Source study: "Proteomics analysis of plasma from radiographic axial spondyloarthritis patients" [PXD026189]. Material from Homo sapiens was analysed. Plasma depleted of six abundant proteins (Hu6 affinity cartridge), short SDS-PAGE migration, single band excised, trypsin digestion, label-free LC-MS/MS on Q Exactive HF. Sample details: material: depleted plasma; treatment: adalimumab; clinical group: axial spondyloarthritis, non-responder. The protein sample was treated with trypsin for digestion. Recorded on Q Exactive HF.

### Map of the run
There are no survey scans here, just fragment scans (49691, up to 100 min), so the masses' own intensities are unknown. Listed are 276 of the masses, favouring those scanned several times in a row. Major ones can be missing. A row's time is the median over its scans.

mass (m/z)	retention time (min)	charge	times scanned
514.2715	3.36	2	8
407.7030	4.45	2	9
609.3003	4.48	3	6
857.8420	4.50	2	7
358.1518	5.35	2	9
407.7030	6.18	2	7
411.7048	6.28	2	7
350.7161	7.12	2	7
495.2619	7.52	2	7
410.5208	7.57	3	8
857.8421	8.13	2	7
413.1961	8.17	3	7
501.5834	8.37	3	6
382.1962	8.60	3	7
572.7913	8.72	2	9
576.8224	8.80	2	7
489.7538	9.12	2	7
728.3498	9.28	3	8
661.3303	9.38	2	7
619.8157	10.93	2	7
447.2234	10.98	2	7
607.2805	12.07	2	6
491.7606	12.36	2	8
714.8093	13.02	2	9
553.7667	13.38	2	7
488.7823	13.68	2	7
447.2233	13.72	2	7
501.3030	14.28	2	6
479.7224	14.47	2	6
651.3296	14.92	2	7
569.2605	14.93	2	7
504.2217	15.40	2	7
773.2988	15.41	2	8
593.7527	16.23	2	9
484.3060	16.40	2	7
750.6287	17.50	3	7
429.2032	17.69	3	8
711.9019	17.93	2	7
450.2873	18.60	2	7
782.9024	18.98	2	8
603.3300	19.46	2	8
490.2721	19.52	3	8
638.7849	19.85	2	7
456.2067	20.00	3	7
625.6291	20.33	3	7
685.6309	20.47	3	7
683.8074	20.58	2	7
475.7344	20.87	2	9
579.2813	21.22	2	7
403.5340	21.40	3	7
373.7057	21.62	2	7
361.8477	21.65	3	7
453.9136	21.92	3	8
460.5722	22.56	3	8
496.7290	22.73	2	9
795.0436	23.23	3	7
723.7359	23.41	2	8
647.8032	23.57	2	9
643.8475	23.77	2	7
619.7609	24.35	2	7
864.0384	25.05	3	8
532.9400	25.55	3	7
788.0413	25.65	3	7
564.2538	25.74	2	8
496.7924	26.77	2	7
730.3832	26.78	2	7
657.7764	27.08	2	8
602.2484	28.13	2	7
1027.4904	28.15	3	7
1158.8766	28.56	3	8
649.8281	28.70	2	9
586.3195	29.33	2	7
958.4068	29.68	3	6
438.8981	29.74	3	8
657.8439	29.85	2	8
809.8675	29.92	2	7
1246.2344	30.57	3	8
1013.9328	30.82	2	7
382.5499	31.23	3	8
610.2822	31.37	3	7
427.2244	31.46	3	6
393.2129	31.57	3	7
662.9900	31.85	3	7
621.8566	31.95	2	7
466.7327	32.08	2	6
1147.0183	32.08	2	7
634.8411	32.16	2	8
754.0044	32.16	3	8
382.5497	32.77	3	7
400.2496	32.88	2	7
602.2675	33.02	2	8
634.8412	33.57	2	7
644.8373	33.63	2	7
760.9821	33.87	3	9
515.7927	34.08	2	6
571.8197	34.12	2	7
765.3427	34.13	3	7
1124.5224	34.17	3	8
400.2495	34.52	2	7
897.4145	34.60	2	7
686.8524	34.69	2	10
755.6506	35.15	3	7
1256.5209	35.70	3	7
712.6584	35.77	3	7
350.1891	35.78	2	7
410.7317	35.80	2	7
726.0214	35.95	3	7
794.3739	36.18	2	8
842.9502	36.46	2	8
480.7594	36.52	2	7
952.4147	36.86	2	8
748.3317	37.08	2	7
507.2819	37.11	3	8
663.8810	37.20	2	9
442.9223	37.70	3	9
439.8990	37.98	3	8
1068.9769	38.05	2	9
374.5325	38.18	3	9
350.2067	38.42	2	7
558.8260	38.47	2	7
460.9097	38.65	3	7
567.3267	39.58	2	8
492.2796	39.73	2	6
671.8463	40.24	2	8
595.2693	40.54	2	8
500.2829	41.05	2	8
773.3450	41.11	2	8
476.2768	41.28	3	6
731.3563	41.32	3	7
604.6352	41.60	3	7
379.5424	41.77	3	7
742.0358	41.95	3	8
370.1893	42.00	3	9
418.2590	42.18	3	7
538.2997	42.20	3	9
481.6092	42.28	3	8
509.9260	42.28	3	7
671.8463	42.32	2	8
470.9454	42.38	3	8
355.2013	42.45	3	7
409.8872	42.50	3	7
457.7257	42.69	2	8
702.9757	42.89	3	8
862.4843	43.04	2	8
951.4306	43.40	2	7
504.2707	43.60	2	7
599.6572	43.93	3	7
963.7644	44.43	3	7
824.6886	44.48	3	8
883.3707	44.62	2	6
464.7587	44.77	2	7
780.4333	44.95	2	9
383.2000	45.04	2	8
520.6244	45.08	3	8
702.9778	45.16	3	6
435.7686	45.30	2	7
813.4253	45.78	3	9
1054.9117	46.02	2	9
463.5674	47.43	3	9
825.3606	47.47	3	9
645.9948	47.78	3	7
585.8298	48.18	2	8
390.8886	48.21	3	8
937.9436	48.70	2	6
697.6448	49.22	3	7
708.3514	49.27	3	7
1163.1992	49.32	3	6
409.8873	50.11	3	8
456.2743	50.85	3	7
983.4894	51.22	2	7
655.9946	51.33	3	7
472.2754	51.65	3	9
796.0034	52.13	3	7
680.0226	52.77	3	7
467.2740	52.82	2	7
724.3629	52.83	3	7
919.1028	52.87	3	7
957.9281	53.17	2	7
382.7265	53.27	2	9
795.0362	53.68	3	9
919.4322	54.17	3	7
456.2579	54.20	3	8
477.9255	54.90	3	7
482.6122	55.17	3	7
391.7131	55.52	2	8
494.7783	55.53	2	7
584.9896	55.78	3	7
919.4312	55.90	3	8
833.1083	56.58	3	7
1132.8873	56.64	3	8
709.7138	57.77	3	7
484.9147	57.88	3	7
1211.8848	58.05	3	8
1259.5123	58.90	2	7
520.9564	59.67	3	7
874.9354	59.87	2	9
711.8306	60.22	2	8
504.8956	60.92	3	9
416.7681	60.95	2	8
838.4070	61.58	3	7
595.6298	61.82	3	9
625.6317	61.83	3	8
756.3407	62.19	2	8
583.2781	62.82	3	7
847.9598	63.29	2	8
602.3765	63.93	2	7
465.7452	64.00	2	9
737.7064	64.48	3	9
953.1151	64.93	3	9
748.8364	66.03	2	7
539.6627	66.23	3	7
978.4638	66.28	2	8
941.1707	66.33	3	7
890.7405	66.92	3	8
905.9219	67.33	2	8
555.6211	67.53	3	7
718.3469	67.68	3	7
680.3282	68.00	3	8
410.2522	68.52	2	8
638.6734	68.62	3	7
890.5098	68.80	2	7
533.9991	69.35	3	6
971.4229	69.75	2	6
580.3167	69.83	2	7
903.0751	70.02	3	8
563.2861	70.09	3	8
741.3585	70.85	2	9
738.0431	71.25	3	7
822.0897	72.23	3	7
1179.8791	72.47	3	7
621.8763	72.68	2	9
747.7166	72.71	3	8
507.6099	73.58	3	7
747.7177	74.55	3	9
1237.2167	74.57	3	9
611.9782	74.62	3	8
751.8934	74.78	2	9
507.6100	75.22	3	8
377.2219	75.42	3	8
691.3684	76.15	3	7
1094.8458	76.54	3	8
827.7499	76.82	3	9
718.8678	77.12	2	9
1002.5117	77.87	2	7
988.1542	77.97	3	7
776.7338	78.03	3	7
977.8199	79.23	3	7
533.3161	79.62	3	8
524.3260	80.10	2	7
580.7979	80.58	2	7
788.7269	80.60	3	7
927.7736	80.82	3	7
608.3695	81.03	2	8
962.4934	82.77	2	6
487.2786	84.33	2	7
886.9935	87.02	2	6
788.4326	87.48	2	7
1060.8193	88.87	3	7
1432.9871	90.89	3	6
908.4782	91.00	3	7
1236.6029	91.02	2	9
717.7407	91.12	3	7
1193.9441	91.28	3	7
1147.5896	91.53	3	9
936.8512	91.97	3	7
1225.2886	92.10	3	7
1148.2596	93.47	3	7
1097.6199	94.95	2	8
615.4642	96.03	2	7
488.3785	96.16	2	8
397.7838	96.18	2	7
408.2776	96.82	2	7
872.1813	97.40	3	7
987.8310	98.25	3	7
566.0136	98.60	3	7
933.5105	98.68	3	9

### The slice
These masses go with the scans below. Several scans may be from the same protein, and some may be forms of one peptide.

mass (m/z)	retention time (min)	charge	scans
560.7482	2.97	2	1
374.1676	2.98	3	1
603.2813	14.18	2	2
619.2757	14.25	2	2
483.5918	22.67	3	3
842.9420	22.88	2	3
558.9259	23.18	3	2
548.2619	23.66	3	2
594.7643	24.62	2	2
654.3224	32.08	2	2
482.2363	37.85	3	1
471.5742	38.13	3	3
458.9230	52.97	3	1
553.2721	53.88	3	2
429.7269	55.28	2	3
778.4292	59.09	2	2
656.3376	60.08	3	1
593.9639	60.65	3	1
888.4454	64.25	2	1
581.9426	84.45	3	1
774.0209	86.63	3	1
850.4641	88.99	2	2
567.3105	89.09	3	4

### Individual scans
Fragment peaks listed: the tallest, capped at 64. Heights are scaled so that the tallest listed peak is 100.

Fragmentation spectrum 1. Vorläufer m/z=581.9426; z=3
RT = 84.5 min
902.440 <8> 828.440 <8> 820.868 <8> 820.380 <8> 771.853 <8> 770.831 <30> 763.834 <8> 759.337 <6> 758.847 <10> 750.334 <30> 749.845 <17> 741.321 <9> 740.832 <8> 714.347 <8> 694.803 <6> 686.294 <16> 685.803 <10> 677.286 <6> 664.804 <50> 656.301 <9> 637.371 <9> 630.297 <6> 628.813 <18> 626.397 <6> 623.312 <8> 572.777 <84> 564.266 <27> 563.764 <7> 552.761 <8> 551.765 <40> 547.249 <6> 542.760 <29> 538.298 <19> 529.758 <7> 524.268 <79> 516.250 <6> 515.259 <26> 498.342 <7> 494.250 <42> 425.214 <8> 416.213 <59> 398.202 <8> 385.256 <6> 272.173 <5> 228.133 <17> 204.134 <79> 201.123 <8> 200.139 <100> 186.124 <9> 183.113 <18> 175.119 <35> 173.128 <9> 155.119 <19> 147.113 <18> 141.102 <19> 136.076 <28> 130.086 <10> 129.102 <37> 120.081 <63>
Peaks accounted for: 147.113 y1 +K | 204.134 y2 +G | 416.213 y4 +PD | 630.297 y11^2 | 694.803 y12^2 +E | 758.847 y13^2 +Q | 228.133 b2 +NI | 129.102 y1-18 | 130.086 y1-17 | 186.124 y2-18 | 398.202 y4-18 | 685.803 y12-18^2 | 686.294 y12-17^2 | 749.845 y13-18^2 | 750.334 y13-17^2 | 200.139 a2 | 136.076 immonium Y
Leading candidate: NIQEYLSILTDPDGK with a calcium ion in place of two protons (+37.947 Da); the site is not settled (prob. 40%)
From: Apolipoprotein B-100 (APOB, P04114), if the peptide is right

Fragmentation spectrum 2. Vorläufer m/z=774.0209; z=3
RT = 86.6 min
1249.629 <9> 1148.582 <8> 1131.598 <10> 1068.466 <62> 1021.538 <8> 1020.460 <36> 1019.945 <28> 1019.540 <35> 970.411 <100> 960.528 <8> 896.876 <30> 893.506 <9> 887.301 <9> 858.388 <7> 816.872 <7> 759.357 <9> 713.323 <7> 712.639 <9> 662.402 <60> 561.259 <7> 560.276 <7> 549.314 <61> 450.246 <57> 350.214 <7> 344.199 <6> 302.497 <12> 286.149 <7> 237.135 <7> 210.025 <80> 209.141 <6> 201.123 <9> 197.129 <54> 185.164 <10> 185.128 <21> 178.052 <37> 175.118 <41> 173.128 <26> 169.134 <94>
Peaks accounted for: 175.118 y1 +R | 450.246 y3 +FQ | 549.314 y4 +V | 662.402 y5 +L | 1019.540 y9 | 1148.582 y10 +E | 1249.629 y11 +T | 759.357 y13^2 +MD[Cation:Na] | 896.876 y15^2 +C[Carbamidomethyl]D | 970.411 y16^2 +F | 1019.945 y17^2 +V | 1068.466 y18^2 +P | 185.128 b2 +AL | 286.149 y2-17 | 169.134 int PV-28 | 197.129 int PV | 344.199 int PVF
Leading candidate: ALPVFC[Carbamidomethyl]DMDTEGGGWLVFQR + a sodium ion in place of a proton (+21.982 Da) (site open) (prob. 90%)
From: Ficolin-3 (FCN3, O75636)

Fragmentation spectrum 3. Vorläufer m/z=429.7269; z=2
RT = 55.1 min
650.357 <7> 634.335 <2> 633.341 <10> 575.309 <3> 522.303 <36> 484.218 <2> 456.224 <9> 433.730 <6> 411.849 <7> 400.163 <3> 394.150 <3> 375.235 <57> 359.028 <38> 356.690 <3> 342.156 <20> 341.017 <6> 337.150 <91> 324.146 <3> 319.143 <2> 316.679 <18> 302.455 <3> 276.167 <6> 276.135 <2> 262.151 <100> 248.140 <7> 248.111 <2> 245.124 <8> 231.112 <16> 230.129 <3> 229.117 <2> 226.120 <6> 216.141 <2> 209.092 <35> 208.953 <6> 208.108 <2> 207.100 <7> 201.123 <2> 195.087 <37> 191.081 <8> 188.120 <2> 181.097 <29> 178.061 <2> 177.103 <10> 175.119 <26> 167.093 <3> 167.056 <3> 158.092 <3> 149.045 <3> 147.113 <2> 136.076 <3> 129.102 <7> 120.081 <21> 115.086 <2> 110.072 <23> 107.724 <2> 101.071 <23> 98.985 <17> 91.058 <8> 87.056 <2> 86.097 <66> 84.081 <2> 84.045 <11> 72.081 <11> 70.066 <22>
Peaks accounted for: 175.119 y1 +R | 262.151 y2 +S | 375.235 y3 +I | 522.303 y4 +F | 650.357 y5 +Q | 209.092 b2 +[Gln->pyro-Glu]-QP | 337.150 b3 +Q | 484.218 b4 +F | 158.092 y1-17 | 245.124 y2-17 | 633.341 y5-17 | 316.679 y5-18^2 | 191.081 b2-18 | 319.143 b3-18 | 84.045 a1 | 181.097 a2 | 456.224 a4 | 201.123 int IS | 226.120 int PQ | 248.140 int QF-28 | 276.135 int QF | 70.066 immonium P | 86.097 immonium L/I | 101.071 immonium Q | 120.081 immonium F
Leading candidate: [Gln->pyro-Glu]-QPQFISR (prob. 99%)
From: Vitronectin (VTN, P04004) (or a close relative)

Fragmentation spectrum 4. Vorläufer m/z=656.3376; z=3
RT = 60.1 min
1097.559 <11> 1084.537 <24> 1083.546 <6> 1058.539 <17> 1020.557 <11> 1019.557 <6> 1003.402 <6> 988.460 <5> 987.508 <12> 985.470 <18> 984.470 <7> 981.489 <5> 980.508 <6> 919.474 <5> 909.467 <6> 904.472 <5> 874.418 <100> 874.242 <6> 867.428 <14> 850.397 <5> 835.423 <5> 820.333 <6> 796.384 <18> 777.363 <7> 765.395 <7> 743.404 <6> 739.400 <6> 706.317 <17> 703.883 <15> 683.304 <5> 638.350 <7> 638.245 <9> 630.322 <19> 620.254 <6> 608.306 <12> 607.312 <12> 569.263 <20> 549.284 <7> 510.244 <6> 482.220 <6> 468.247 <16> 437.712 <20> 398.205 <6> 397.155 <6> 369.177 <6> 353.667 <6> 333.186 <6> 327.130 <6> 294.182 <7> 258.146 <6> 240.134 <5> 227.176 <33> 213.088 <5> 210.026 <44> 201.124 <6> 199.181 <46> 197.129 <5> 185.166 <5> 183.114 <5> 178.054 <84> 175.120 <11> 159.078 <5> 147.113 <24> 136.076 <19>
Peaks accounted for: 175.120 y1 +R | 569.263 y5 | 353.667 y6^2 +H | 777.363 y7 +A | 874.418 y8 +P | 437.712 y8^2 | 987.508 y9 +L | 1058.539 y10 +A | 796.384 b8 | 909.467 b9 +L | 980.508 b10 +A | 327.130 int PDN | 136.076 immonium Y
Leading candidate: IPDNVDAALALPAHSYSGR (prob. 90%)
From: Vitronectin (VTN, P04004)

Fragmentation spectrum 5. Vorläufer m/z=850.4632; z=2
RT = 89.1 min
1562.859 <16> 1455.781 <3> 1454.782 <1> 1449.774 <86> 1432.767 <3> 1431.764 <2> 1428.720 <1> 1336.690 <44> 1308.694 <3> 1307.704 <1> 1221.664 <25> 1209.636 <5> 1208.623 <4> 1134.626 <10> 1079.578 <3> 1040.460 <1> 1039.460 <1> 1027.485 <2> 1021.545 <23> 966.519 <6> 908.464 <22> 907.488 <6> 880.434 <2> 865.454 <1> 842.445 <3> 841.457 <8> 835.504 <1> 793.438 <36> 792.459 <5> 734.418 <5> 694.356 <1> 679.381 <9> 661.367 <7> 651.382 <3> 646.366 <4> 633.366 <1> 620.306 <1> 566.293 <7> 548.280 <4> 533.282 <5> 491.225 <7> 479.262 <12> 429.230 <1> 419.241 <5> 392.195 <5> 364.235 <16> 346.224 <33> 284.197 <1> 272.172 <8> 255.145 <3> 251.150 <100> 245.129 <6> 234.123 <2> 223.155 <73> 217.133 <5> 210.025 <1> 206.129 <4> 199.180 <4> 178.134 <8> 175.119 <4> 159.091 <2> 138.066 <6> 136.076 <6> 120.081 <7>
Peaks accounted for: 175.119 y1 +R | 272.172 y2 +P | 419.241 y3 +F | 533.282 y4 +N | 646.366 y5 +L | 793.438 y6 +F | 908.464 y7 +D | 1021.545 y8 +I | 1134.626 y9 +L | 1221.664 y10 +S | 1336.690 y11 +D | 1449.774 y12 +I | 1562.859 y13 +L | 251.150 b2 +HL | 364.235 b3 +I | 479.262 b4 +D | 566.293 b5 +S | 679.381 b6 +L | 792.459 b7 +I | 907.488 b8 +D | 255.145 y2-17 | 1431.764 y12-18 | 346.224 b3-18 | 548.280 b5-18 | 661.367 b6-18 | 223.155 a2 | 651.382 a6 | 841.457 precursor-18^2 | 217.133 int FP-28 | 245.129 int FP | 120.081 immonium F
Leading candidate: HLIDSLIDFLNFPR (prob. 99%)
From: Apolipoprotein B-100 (APOB, P04114)

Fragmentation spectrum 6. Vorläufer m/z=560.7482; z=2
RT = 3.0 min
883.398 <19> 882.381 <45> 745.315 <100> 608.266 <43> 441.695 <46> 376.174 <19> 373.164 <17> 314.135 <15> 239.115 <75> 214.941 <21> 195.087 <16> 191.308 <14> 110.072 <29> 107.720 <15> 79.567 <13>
Peaks accounted for: 608.266 y4 | 745.315 y5 +H | 373.164 y5^2 | 882.381 y6 +H | 441.695 y6^2 | 239.115 b2 +TH | 376.174 b3 +H | 110.072 immonium H
Leading candidate: THHHLC[Carbamidomethyl]C[Carbamidomethyl]R (prob. 90%)
From: Extracellular matrix protein 1 (ECM1, Q16610)

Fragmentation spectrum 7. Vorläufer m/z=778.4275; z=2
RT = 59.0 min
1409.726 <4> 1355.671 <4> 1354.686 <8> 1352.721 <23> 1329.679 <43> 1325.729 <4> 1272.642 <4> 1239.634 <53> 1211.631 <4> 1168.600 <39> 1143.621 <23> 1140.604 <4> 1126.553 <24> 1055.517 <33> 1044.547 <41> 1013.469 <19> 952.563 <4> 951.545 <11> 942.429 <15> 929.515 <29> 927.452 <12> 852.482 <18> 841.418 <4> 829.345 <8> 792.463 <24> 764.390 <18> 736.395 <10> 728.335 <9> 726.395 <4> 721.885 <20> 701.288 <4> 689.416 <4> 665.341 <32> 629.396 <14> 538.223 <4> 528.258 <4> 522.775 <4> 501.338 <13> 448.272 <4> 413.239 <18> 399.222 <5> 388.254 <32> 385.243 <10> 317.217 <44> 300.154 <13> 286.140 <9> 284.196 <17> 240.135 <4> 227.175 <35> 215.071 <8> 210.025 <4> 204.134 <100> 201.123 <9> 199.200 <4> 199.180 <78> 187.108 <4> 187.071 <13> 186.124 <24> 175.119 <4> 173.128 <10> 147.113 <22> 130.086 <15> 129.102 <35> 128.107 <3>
Peaks accounted for: 147.113 y1 +K | 204.134 y2 +G | 317.217 y3 +L | 388.254 y4 +A | 501.338 y5 +L | 629.396 y6 +Q | 792.463 y7 +Y | 929.515 y8 +H | 1044.547 y9 +D | 522.775 y9^2 | 1143.621 y10 +V | 1272.642 y11 +E | 1329.679 y12 +G | 665.341 y12^2 | 721.885 y13^2 +L | 227.175 b2 +LL | 284.196 b3 +G | 413.239 b4 +E | 764.390 b7 +VDH | 927.452 b8 +Y | 1055.517 b9 +Q | 528.258 b9^2 | 1168.600 b10 +L | 1239.634 b11 +A | 1352.721 b12 +L | 1409.726 b13 +G | 129.102 y1-18 | 130.086 y1-17 | 186.124 y2-18 | 187.108 y2-17 | 199.180 a2 | 385.243 a4 | 736.395 a7 | 1140.604 a10 | 1211.631 a11 | 187.071 int GE | 286.140 int GEV | 300.154 int LGE | 399.222 int LGEV
Leading candidate: LLGEVDHYQLALGK (prob. 99%)
From: Ficolin-3 (FCN3, O75636)

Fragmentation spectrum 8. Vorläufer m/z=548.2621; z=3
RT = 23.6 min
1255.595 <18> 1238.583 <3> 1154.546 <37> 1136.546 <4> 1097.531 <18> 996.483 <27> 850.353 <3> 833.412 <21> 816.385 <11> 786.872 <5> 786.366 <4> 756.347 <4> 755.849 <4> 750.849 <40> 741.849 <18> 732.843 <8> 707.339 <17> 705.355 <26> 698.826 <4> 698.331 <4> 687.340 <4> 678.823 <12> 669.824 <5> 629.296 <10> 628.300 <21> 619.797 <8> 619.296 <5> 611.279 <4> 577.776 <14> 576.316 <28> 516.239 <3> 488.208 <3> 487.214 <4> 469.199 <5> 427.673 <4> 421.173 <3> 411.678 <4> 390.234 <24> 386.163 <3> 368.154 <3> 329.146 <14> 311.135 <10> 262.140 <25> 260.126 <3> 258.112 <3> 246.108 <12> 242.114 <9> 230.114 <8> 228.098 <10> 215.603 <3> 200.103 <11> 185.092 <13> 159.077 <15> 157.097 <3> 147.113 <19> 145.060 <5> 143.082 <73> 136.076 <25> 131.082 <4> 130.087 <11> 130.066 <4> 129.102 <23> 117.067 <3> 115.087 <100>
Peaks accounted for: 147.113 y1 +K | 262.140 y2 +D | 390.234 y3 +K | 576.316 y4 +W | 705.355 y5 +E | 833.412 y6 +Q | 996.483 y7 +Y | 1097.531 y8 +T | 1154.546 y9 +G | 577.776 y9^2 | 1255.595 y10 +T | 628.300 y10^2 | 678.823 y11^2 +T | 707.339 y12^2 +G | 750.849 y13^2 +S | 786.366 y14^2 +A | 143.082 b2 +AA | 230.114 b3 +S | 129.102 y1-18 | 130.087 y1-17 | 687.340 y5-18 | 816.385 y6-17 | 1136.546 y9-18 | 1238.583 y10-17 | 619.296 y10-18^2 | 619.797 y10-17^2 | 669.824 y11-18^2 | 698.331 y12-18^2 | 698.826 y12-17^2 | 741.849 y13-18^2 | 629.296 b8-18 | 115.087 a2 | 117.067 int SG-28 | 131.082 int AS-28 | 145.060 int SG | 159.077 int AS | 228.098 int SGT-18 | 246.108 int SGT | 421.173 int YQE | 136.076 immonium Y | 786.872 y14^2 M+1
Leading candidate: AASGTTGTYQEWKDK (prob. 99%)
From: Apolipoprotein B-100 (APOB, P04114)

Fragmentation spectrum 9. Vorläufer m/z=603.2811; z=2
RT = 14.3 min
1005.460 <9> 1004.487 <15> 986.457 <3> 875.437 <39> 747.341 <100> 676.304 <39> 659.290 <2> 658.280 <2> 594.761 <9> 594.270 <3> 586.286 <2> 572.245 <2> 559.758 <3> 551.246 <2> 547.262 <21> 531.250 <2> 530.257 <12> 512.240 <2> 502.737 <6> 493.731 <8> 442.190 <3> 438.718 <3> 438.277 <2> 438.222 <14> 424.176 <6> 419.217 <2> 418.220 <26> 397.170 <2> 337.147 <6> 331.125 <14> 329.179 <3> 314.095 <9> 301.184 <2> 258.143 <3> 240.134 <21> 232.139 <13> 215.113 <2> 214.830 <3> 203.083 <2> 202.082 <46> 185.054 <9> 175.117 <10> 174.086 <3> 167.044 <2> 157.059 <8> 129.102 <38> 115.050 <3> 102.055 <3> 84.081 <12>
Peaks accounted for: 175.117 y1 +R | 232.139 y2 +G | 418.220 y3 +W | 547.262 y4 +E | 676.304 y5 +E | 747.341 y6 +A | 875.437 y7 +K | 438.222 y7^2 | 1004.487 y8 +E | 202.082 b2 +SN | 331.125 b3 +E | 530.257 b5 +KA | 215.113 y2-17 | 551.246 y9-17^2 | 185.054 b2-17 | 314.095 b3-17 | 442.190 b4-17 | 174.086 a2 | 594.270 precursor-18^2 | 594.761 precursor-17^2 | 240.134 int EK-18 | 258.143 int EK | 329.179 int EKA | 84.081 immonium K-17 | 102.055 immonium E | 203.083 b2 M+1
Leading candidate: SNEKAEEWGR (prob. 99%)
From: Serum amyloid A-4 protein (SAA4, P35542)

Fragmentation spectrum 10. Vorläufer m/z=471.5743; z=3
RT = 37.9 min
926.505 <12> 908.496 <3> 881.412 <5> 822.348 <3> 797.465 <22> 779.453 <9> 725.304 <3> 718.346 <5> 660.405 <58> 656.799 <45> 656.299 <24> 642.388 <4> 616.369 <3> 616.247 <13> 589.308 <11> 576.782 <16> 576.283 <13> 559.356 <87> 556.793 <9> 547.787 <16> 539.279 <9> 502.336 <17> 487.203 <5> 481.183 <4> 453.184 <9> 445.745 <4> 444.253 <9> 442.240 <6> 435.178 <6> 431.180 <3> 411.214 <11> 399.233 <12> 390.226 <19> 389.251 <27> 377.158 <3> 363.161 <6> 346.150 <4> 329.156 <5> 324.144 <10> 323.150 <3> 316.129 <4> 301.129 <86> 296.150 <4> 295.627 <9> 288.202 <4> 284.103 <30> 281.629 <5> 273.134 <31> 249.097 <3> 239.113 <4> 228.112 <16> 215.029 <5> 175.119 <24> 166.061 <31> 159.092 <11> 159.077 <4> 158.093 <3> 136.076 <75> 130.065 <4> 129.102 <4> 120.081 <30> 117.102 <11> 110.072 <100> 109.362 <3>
Peaks accounted for: 175.119 y1 +R | 288.202 y2 +L | 389.251 y3 +T | 502.336 y4 +L | 559.356 y5 +G | 660.405 y6 +T | 797.465 y7 +H | 399.233 y7^2 | 926.505 y8 +E | 556.793 y9^2 +W | 301.129 b2 +YH | 487.203 b3 +W | 616.247 b4 +E | 377.158 b5^2 +H | 158.093 y1-17 | 642.388 y6-18 | 779.453 y7-18 | 390.226 y7-18^2 | 908.496 y8-18 | 547.787 y9-18^2 | 273.134 a2 | 159.077 int TG | 239.113 int HT | 296.150 int HW-28 | 316.129 int WE | 324.144 int HW | 110.072 immonium H | 136.076 immonium Y | 159.092 immonium W
Leading candidate: YHWEHTGLTLR (prob. 99%)
From: Apolipoprotein B-100 (APOB, P04114)

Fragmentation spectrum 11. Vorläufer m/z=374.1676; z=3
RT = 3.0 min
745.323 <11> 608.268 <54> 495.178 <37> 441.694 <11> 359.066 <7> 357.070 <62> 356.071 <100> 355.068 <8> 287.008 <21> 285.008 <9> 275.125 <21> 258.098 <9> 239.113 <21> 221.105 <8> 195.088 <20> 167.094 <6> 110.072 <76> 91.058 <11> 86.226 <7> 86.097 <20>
Same neutral mass as scan 6, at another charge and at about the same time. The peaks in common include scan 6's b2, y4, y5 and y6^2.
Peaks accounted for: 495.178 y3 +C[Carbamidomethyl]C[Carbamidomethyl]R | 608.268 y4 +L | 745.323 y5 +H | 441.694 y6^2 +H | 239.113 b2 +TH | 221.105 b2-18 | 275.125 int HH | 86.097 immonium L/I | 110.072 immonium H
Leading candidate: THHHLC[Carbamidomethyl]C[Carbamidomethyl]R (prob. 99%)
From: Extracellular matrix protein 1 (ECM1, Q16610)

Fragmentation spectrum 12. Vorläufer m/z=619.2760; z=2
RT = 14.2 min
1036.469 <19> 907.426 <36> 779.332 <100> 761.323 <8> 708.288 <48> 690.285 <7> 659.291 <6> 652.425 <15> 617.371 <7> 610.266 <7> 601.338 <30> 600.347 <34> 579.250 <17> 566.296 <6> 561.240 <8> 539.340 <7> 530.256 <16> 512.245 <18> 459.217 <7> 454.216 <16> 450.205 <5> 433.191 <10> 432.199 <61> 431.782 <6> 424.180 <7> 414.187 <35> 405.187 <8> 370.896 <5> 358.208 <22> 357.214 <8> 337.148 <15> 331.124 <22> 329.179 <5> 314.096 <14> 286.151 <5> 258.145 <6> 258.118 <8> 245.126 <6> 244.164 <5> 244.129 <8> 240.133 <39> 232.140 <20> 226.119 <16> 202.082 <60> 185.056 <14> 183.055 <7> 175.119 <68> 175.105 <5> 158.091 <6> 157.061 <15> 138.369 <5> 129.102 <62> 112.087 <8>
Relative to scan 9, this peptide measures about 31.99 Da heavier. Recurring here: that scan's b2, b3, b5, y1 and y2. Moved by the same mass: that scan's y3 to 450.205, y4 to 579.250, y5 to 708.288, y6 to 779.332, y7 to 907.426.
Peaks accounted for: 175.119 y1 +R | 232.140 y2 +G | 450.205 y3 +W[Dioxidation] | 579.250 y4 +E | 708.288 y5 +E | 779.332 y6 +A | 907.426 y7 +K | 454.216 y7^2 | 1036.469 y8 +E | 202.082 b2 +SN | 331.124 b3 +E | 459.217 b4 +K | 530.256 b5 +A | 659.291 b6 +E | 158.091 y1-17 | 432.199 y3-18 | 561.240 y4-18 | 690.285 y5-18 | 761.323 y6-18 | 185.056 b2-17 | 314.096 b3-17 | 512.245 b5-18 | 610.266 precursor-18^2 | 240.133 int EK-18 | 258.145 int EK | 329.179 int EKA | 112.087 immonium R-17
Leading candidate: SNEKAEEW[Dioxidation]GR (prob. 90%)
From: Serum amyloid A-4 protein (SAA4, P35542)

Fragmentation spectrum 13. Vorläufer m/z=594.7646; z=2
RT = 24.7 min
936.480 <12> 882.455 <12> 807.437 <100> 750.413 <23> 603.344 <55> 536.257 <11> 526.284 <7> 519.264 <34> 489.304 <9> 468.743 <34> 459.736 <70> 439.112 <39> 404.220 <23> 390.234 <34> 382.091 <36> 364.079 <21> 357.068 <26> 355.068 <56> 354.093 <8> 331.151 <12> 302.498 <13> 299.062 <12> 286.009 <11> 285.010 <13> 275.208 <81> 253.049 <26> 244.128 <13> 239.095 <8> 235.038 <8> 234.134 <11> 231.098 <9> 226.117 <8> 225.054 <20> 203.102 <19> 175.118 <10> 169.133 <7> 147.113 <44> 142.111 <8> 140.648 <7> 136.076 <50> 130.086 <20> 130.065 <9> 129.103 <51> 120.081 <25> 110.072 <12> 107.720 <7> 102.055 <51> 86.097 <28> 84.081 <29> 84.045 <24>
Peaks accounted for: 147.113 y1 +K | 275.208 y2 +K | 390.234 y3 +D | 489.304 y4 +V | 603.344 y5 +N | 750.413 y6 +F | 807.437 y7 +G | 404.220 y7^2 | 936.480 y8 +E | 468.743 y8^2 | 519.264 y9^2 +T | 253.049 b2 +C[Trioxidation]T | 382.091 b3 +E | 439.112 b4 +G | 129.103 y1-18 | 130.086 y1-17 | 459.736 y8-18^2 | 235.038 b2-18 | 364.079 b3-18 | 225.054 a2 | 354.093 a3 | 203.102 int TE-28 | 231.098 int TE | 244.128 int DK | 84.045 immonium E-18 | 84.081 immonium K-17 | 102.055 immonium E | 120.081 immonium F
Leading candidate: C[Trioxidation]TEGFNVDKK (prob. 90%)
From: Vitronectin (VTN, P04004)

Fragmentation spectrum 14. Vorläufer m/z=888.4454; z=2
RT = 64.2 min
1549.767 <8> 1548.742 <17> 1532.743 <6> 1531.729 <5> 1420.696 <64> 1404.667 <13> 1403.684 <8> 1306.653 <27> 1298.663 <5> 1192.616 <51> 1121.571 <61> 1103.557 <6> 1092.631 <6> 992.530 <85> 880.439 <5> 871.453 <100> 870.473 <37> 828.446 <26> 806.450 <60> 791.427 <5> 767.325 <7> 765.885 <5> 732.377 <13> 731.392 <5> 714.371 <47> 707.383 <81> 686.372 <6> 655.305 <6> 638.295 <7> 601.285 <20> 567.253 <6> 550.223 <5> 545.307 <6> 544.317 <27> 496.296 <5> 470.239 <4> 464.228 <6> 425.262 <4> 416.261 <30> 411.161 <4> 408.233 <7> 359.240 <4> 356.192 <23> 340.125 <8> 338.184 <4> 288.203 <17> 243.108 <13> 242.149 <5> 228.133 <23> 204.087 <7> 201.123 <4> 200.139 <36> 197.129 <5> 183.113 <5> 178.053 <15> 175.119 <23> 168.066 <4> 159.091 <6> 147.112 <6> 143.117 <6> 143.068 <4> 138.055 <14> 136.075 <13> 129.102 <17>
Peaks accounted for: 175.119 y1 +R | 288.203 y2 +I | 359.240 y3 +A | 416.261 y4 +G | 544.317 y5 +Q | 707.383 y6 +Y | 806.450 y7 +V | 992.530 y8 +W | 1121.571 y9 +E | 1192.616 y10 +A | 1306.653 y11 +N | 1420.696 y12 +N | 1548.742 y13 +Q | 228.133 b2 +NL | 356.192 b3 +Q | 470.239 b4 +N | 1103.557 y9-18 | 1531.729 y13-17 | 338.184 b3-18 | 567.253 b5-17 | 638.295 b6-17 | 767.325 b7-17 | 200.139 a2 | 242.149 int LQ | 243.108 int QN | 136.075 immonium Y | 159.091 immonium W | 1532.743 y13-17 M+1
Leading candidate: NLQNNAEWVYQGAIR (prob. 99%)
From: Apolipoprotein B-100 (APOB, P04114)

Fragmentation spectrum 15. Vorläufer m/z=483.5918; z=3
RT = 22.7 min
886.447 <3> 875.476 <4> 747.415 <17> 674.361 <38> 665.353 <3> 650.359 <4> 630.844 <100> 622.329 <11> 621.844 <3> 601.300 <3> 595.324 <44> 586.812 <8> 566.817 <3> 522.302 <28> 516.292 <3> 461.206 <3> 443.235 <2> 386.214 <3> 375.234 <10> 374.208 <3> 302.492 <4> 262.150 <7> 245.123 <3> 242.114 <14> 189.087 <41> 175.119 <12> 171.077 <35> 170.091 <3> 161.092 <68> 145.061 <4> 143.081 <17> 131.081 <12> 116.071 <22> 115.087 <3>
Against scan 3, the neutral mass is about 590.31 Da heavier. Recurring here: that scan's y1, y2, y3, y4 and y5.
Peaks accounted for: 175.119 y1 +R | 262.150 y2 +S | 375.234 y3 +I | 522.302 y4 +F | 650.359 y5 +Q | 747.415 y6 +P | 374.208 y6^2 | 875.476 y7 +Q | 516.292 y8^2 +R | 566.817 y9^2 +T | 595.324 y10^2 +G | 630.844 y11^2 +A | 674.361 y12^2 +S | 189.087 b2 +TS | 245.123 y2-17 | 586.812 y10-17^2 | 621.844 y11-18^2 | 622.329 y11-17^2 | 665.353 y12-18^2 | 171.077 b2-18 | 242.114 b3-18 | 161.092 a2 | 386.214 int TRQ | 443.235 int GTRQ
Leading candidate: TSAGTRQPQFISR (prob. 99%)
From: Vitronectin (VTN, P04004)

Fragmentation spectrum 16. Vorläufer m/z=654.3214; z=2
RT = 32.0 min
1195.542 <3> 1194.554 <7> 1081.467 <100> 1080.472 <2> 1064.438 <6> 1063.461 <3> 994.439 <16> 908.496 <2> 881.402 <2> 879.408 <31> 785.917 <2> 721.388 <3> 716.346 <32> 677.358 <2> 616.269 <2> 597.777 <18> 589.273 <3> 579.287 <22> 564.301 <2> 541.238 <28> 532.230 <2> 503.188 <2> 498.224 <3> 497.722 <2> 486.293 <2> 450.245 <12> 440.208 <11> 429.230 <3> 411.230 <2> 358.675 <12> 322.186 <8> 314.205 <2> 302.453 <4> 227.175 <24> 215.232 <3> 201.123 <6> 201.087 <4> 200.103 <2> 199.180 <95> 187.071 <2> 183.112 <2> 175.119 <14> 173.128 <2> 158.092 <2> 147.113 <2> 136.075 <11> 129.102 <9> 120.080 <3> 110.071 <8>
Peaks accounted for: 175.119 y1 +R | 322.186 y2 +F | 450.245 y3 +Q | 579.287 y4 +Q[Deamidated] | 716.346 y5 +H | 358.675 y5^2 | 879.408 y6 +Y | 440.208 y6^2 | 994.439 y7 +D | 497.722 y7^2 | 1081.467 y8 +S | 541.238 y8^2 | 1194.554 y9 +I | 597.777 y9^2 | 227.175 b2 +II | 314.205 b3 +S | 429.230 b4 +D | 158.092 y1-17 | 1063.461 y8-18 | 1064.438 y8-17 | 532.230 y8-18^2 | 589.273 y9-17^2 | 199.180 a2 | 173.128 int IS-28 | 183.112 int IS-18 | 201.123 int IS | 503.188 int SDYH | 110.071 immonium H | 120.080 immonium F | 136.075 immonium Y | 498.224 y7^2 M+1
Leading candidate: IISDYHQ[Deamidated]QFR (prob. 95%)
From: Apolipoprotein B-100 (APOB, P04114)

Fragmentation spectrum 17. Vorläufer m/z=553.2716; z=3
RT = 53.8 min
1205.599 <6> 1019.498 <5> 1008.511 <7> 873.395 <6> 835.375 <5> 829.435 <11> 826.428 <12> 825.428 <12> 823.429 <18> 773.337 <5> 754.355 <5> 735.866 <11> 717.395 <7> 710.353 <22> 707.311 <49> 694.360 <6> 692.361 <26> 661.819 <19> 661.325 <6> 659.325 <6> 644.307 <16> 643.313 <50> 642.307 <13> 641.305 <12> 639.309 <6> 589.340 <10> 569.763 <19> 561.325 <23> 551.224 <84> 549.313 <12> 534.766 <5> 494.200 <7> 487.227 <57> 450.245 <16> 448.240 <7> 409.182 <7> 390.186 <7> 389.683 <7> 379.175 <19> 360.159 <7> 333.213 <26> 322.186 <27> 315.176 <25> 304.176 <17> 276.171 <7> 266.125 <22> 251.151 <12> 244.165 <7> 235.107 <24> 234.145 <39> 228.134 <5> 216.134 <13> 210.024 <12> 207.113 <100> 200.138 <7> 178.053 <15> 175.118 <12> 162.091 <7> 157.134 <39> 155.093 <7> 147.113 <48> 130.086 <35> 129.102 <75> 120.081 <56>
Peaks accounted for: 175.118 y1 +R | 379.175 y3 +M[Oxidation]G | 494.200 y4 +D | 551.224 y5 +G | 707.311 y7 +GV | 835.375 y8 +Q | 1019.498 y10 +AL | 235.107 b2 +SF | 639.309 b5 +FKE | 710.353 b6 +A | 823.429 b7 +L | 1008.511 b9 +QG | 315.176 y3-64 | 487.227 y5-64 | 643.313 y7-64 | 409.182 y8-18^2 | 207.113 a2 | 120.081 immonium F
Leading candidate: SFFKEALQGVGDM[Oxidation]GR (prob. 99%)
From: Serum amyloid A-4 protein (SAA4, P35542)

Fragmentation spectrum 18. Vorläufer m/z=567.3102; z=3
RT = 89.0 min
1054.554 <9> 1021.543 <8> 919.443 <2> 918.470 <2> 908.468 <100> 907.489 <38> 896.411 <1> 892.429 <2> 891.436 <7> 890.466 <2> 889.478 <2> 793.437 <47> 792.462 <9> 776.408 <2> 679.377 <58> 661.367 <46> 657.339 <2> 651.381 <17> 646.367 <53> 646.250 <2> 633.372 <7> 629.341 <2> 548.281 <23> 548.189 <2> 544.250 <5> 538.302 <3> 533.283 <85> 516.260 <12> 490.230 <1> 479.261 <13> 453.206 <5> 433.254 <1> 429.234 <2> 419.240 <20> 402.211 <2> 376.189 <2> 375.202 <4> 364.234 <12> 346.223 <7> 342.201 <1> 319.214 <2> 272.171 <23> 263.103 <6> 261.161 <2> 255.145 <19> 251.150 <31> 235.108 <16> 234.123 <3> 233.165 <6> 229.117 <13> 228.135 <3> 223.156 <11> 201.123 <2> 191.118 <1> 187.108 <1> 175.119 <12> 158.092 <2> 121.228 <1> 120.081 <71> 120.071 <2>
The same neutral mass as scan 5, in a different charge state and at about the same time. Recurring here: that scan's y1, y2, y3, y4, y5, y6, y7 and y8.
Peaks accounted for: 175.119 y1 +R | 272.171 y2 +P | 419.240 y3 +F | 533.283 y4 +N | 646.367 y5 +L | 793.437 y6 +F | 908.468 y7 +D | 1021.543 y8 +I | 251.150 b2 +HL | 364.234 b3 +I | 479.261 b4 +D | 679.377 b6 +SL | 792.462 b7 +I | 907.489 b8 +D | 1054.554 b9 +F | 158.092 y1-17 | 255.145 y2-17 | 402.211 y3-17 | 516.260 y4-17 | 629.341 y5-17 | 776.408 y6-17 | 891.436 y7-17 | 346.223 b3-18 | 548.281 b5-18 | 661.367 b6-18 | 889.478 b8-18 | 223.156 a2 | 651.381 a6 | 201.123 int SL | 228.135 int LN | 229.117 int ID | 233.165 int FL-28 | 235.108 int DF-28 | 261.161 int FL | 263.103 int DF | 342.201 int LID | 375.202 int FLN | 376.189 int IDF | 429.234 int LIDS | 490.230 int DFLN | 120.081 immonium F
Leading candidate: HLIDSLIDFLNFPR (prob. 99%)
From: Apolipoprotein B-100 (APOB, P04114)

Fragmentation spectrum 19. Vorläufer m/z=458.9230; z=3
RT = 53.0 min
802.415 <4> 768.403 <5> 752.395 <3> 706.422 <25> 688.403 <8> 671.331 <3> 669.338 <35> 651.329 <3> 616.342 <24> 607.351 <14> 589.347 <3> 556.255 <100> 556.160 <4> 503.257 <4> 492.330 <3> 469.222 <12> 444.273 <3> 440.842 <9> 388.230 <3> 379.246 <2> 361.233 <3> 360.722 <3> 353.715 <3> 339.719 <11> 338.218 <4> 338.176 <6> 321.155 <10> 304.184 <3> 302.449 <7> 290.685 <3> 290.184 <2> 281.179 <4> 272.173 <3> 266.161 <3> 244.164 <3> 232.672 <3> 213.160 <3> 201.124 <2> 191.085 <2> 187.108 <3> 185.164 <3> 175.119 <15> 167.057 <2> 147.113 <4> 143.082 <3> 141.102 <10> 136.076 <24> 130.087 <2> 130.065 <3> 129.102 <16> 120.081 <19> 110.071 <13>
Peaks accounted for: 175.119 y1 +R | 338.176 y2 +Y | 469.222 y3 +M | 556.255 y4 +S | 669.338 y5 +I | 768.403 y6 +V | 266.161 b2 +HK | 379.246 b3 +L | 492.330 b4 +I | 607.351 b5 +D | 304.184 b5^2 | 706.422 b6 +V | 353.715 b6^2 | 321.155 y2-17 | 651.329 y5-18 | 361.233 b3-18 | 589.347 b5-18 | 688.403 b6-18 | 185.164 int VI-28 | 201.124 int IS | 213.160 int VI | 110.071 immonium H | 136.076 immonium Y
Leading candidate: HKLIDVISMYR (prob. 99%)
From: Apolipoprotein B-100 (APOB, P04114)

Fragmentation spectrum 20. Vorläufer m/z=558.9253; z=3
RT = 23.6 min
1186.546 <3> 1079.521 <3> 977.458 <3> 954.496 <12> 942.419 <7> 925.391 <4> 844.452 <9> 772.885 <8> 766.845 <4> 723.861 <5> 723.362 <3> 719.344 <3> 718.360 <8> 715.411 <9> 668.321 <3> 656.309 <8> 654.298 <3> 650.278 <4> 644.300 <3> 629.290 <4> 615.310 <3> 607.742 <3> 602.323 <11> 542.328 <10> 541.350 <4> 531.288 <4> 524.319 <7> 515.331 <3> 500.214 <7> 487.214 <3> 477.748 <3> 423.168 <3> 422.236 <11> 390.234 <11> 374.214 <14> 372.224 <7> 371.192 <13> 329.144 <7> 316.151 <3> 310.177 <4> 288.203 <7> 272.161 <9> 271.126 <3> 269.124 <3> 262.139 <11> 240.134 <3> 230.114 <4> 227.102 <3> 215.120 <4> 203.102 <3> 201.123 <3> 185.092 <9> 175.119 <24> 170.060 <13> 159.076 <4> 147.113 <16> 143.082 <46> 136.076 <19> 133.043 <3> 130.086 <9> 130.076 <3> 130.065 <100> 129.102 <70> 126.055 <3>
Relative to scan 8, the neutral mass is about 31.99 Da heavier. Shared peaks include scan 8's b2, b3, y1, y2 and y3. Shifted by that mass, divided by the ion's charge: scan 8's y9 to 1186.546, y10^2 to 644.300, y13^2 to 766.845.
Peaks accounted for: 147.113 y1 +K | 262.139 y2 +D | 390.234 y3 +K | 1186.546 y9 | 644.300 y10^2 +T | 766.845 y13^2 +SGT | 143.082 b2 +AA | 230.114 b3 +S | 129.102 y1-18 | 130.086 y1-17 | 372.224 y3-18 | 269.124 b4-18 | 629.290 b8-18 | 136.076 immonium Y
Leading candidate: AASGTTGTYQEW[Dioxidation]KDK (prob. 85%)
From: Apolipoprotein B-100 (APOB, P04114)

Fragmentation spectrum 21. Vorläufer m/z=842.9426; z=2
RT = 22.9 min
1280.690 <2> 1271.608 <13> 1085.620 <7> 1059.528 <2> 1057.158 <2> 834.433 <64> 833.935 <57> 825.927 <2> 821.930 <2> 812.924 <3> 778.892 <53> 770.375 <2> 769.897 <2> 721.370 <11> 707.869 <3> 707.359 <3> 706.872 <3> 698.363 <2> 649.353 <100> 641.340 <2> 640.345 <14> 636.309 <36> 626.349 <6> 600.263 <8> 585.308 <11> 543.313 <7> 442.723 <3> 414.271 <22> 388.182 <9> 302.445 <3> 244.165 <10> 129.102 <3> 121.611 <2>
Peaks accounted for: 244.165 y2 +PK | 414.271 y4 +GL | 626.349 y6 +PD | 1085.620 y9 +RFR | 543.313 y9^2 | 649.353 y11^2 +PD | 706.872 y12^2 +D | 388.182 b4 | 600.263 b6 +PD | 1059.528 b9 +RFR | 1271.608 b11 +PD | 636.309 b11^2 | 129.102 y1-18 | 640.345 y11-18^2 | 833.935 precursor-18^2 | 834.433 precursor-17^2
Leading candidate: SGKDPDRFRPDGLPK (prob. 99%)
From: Serum amyloid A-4 protein (SAA4, P35542)

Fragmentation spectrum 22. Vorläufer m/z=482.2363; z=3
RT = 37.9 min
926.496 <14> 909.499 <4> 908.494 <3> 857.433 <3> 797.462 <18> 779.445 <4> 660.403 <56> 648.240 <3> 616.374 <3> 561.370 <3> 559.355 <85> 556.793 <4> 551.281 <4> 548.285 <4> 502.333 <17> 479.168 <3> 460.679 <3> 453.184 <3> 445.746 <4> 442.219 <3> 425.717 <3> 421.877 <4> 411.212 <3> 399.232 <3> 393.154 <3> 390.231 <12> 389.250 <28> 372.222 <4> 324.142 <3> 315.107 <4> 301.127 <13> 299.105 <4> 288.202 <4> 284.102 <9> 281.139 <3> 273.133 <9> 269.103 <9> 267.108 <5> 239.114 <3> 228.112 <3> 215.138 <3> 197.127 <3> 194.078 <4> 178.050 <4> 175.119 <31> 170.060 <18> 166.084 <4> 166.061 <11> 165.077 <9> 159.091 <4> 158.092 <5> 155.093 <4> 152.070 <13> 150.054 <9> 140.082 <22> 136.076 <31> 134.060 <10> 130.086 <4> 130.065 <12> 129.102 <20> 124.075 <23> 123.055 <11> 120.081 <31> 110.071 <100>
Against scan 10, this peptide measures about 31.99 Da heavier. The peaks in common include that scan's y2, y3, y4, y5, y6, y7, y7^2 and y8. Moved by the same mass, divided by the ion's charge: that scan's b4 to 648.240, b5^2 to 393.154.
Peaks accounted for: 175.119 y1 +R | 288.202 y2 +L | 389.250 y3 +T | 502.333 y4 +L | 559.355 y5 +G | 660.403 y6 +T | 797.462 y7 +H | 399.232 y7^2 | 926.496 y8 +E | 301.127 b2 +YH | 648.240 b4 +W[Dioxidation]E | 393.154 b5^2 +H | 158.092 y1-17 | 372.222 y3-17 | 779.445 y7-18 | 390.231 y7-18^2 | 908.494 y8-18 | 273.133 a2 | 197.127 int LT-18 | 215.138 int LT | 239.114 int HT | 267.108 int EH | 110.071 immonium H | 136.076 immonium Y | 159.091 immonium W
Leading candidate: YHW[Dioxidation]EHTGLTLR (prob. 90%)
From: Apolipoprotein B-100 (APOB, P04114)

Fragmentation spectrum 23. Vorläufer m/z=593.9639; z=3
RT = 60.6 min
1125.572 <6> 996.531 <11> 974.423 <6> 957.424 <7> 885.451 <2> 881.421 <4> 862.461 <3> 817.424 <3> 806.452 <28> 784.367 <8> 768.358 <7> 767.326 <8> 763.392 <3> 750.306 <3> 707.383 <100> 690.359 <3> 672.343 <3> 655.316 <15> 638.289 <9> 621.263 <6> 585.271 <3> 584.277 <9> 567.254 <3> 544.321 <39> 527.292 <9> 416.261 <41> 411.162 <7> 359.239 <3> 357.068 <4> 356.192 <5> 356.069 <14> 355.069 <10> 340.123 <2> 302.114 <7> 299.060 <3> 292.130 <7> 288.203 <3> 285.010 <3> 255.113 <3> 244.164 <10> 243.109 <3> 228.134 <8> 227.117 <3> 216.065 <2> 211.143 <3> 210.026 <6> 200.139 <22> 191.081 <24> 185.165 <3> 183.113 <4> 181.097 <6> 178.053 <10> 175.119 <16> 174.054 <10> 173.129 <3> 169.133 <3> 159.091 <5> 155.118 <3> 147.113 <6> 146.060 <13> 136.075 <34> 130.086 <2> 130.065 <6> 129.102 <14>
Compared with scan 14, this peptide measures about 3.99 Da heavier. The peaks in common include that scan's b3, y1, y2, y3, y4, y5, y6 and y7. Moved by the same mass: scan 14's y8 to 996.531, y9 to 1125.572.
Peaks accounted for: 175.119 y1 +R | 288.203 y2 +I | 359.239 y3 +A | 416.261 y4 +G | 544.321 y5 +Q | 707.383 y6 +Y | 806.452 y7 +V | 996.531 y8 +W[Trp->Kynurenin] | 1125.572 y9 +E | 228.134 b2 +NL | 356.192 b3 +Q | 584.277 b5 +NN | 655.316 b6 +A | 784.367 b7 +E | 974.423 b8 +W[Trp->Kynurenin] | 527.292 y5-17 | 690.359 y6-17 | 768.358 y13-17^2 | 567.254 b5-17 | 638.289 b6-17 | 767.326 b7-17 | 200.139 a2 | 243.109 int QN | 292.130 int YQ | 136.075 immonium Y | 159.091 immonium W
Leading candidate: NLQNNAEW[Trp->Kynurenin]VYQGAIR (prob. 90%)
From: Apolipoprotein B-100 (APOB, P04114)

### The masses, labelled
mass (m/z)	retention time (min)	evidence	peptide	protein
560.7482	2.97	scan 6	THHHLC[Carbamidomethyl]C[Carbamidomethyl]R	ECM1
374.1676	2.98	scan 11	THHHLC[Carbamidomethyl]C[Carbamidomethyl]R	ECM1
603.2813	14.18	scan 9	SNEKAEEWGR	SAA4
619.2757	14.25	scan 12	SNEKAEEW[Dioxidation]GR	SAA4
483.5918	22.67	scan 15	TSAGTRQPQFISR	VTN
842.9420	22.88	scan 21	SGKDPDRFRPDGLPK	SAA4
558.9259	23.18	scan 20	AASGTTGTYQEW[Dioxidation]KDK	APOB
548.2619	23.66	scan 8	AASGTTGTYQEWKDK	APOB
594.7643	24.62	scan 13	C[Trioxidation]TEGFNVDKK	VTN
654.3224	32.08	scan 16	IISDYHQ[Deamidated]QFR	APOB
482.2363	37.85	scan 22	YHW[Dioxidation]EHTGLTLR	APOB
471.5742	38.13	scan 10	YHWEHTGLTLR	APOB
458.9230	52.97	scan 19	HKLIDVISMYR	APOB
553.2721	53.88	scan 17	SFFKEALQGVGDM[Oxidation]GR	SAA4
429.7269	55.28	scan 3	[Gln->pyro-Glu]-QPQFISR	VTN (or a close relative)
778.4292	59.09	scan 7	LLGEVDHYQLALGK	FCN3
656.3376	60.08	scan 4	IPDNVDAALALPAHSYSGR	VTN
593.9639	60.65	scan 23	NLQNNAEW[Trp->Kynurenin]VYQGAIR	APOB
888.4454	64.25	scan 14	NLQNNAEWVYQGAIR	APOB
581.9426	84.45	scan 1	NIQEYLSILTDPDGK with a calcium ion in place of two protons (+37.947 Da); the site is not settled (only a guess)	APOB, if the peptide is right
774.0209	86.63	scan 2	ALPVFC[Carbamidomethyl]DMDTEGGGWLVFQR and a sodium ion in place of a proton (+21.982 Da), position not fixed by the fragments	FCN3
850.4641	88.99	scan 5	HLIDSLIDFLNFPR	APOB
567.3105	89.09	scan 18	HLIDSLIDFLNFPR	APOB

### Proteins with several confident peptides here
- Scans 2 and 7: 2 peptides of Ficolin-3 (FCN3, O75636). These scans cover residues 116-135 and 200-213 of its 299 residues.
- Scans 3, 4, 13 and 15: 4 peptides of Vitronectin (VTN, P04004). These scans cover residues 28-37, 250-268 and 325-337 of its 478 residues. 1 of the peptides could also come from a close relative.
- Scans 5, 8, 10, 14, 16, 18, 19, 20, 22 and 23: 6 peptides of Apolipoprotein B-100 (APOB, P04114). These scans cover residues 4088-4098, 4107-4121, 4133-4147, 4188-4201, 4260-4270 and 4487-4496 of its 4563 residues. Scan 1 may belong here too.
- Scans 9, 12, 17 and 21: 3 peptides of Serum amyloid A-4 protein (SAA4, P35542). These scans cover residues 23-37 and 104-128 of its 130 residues.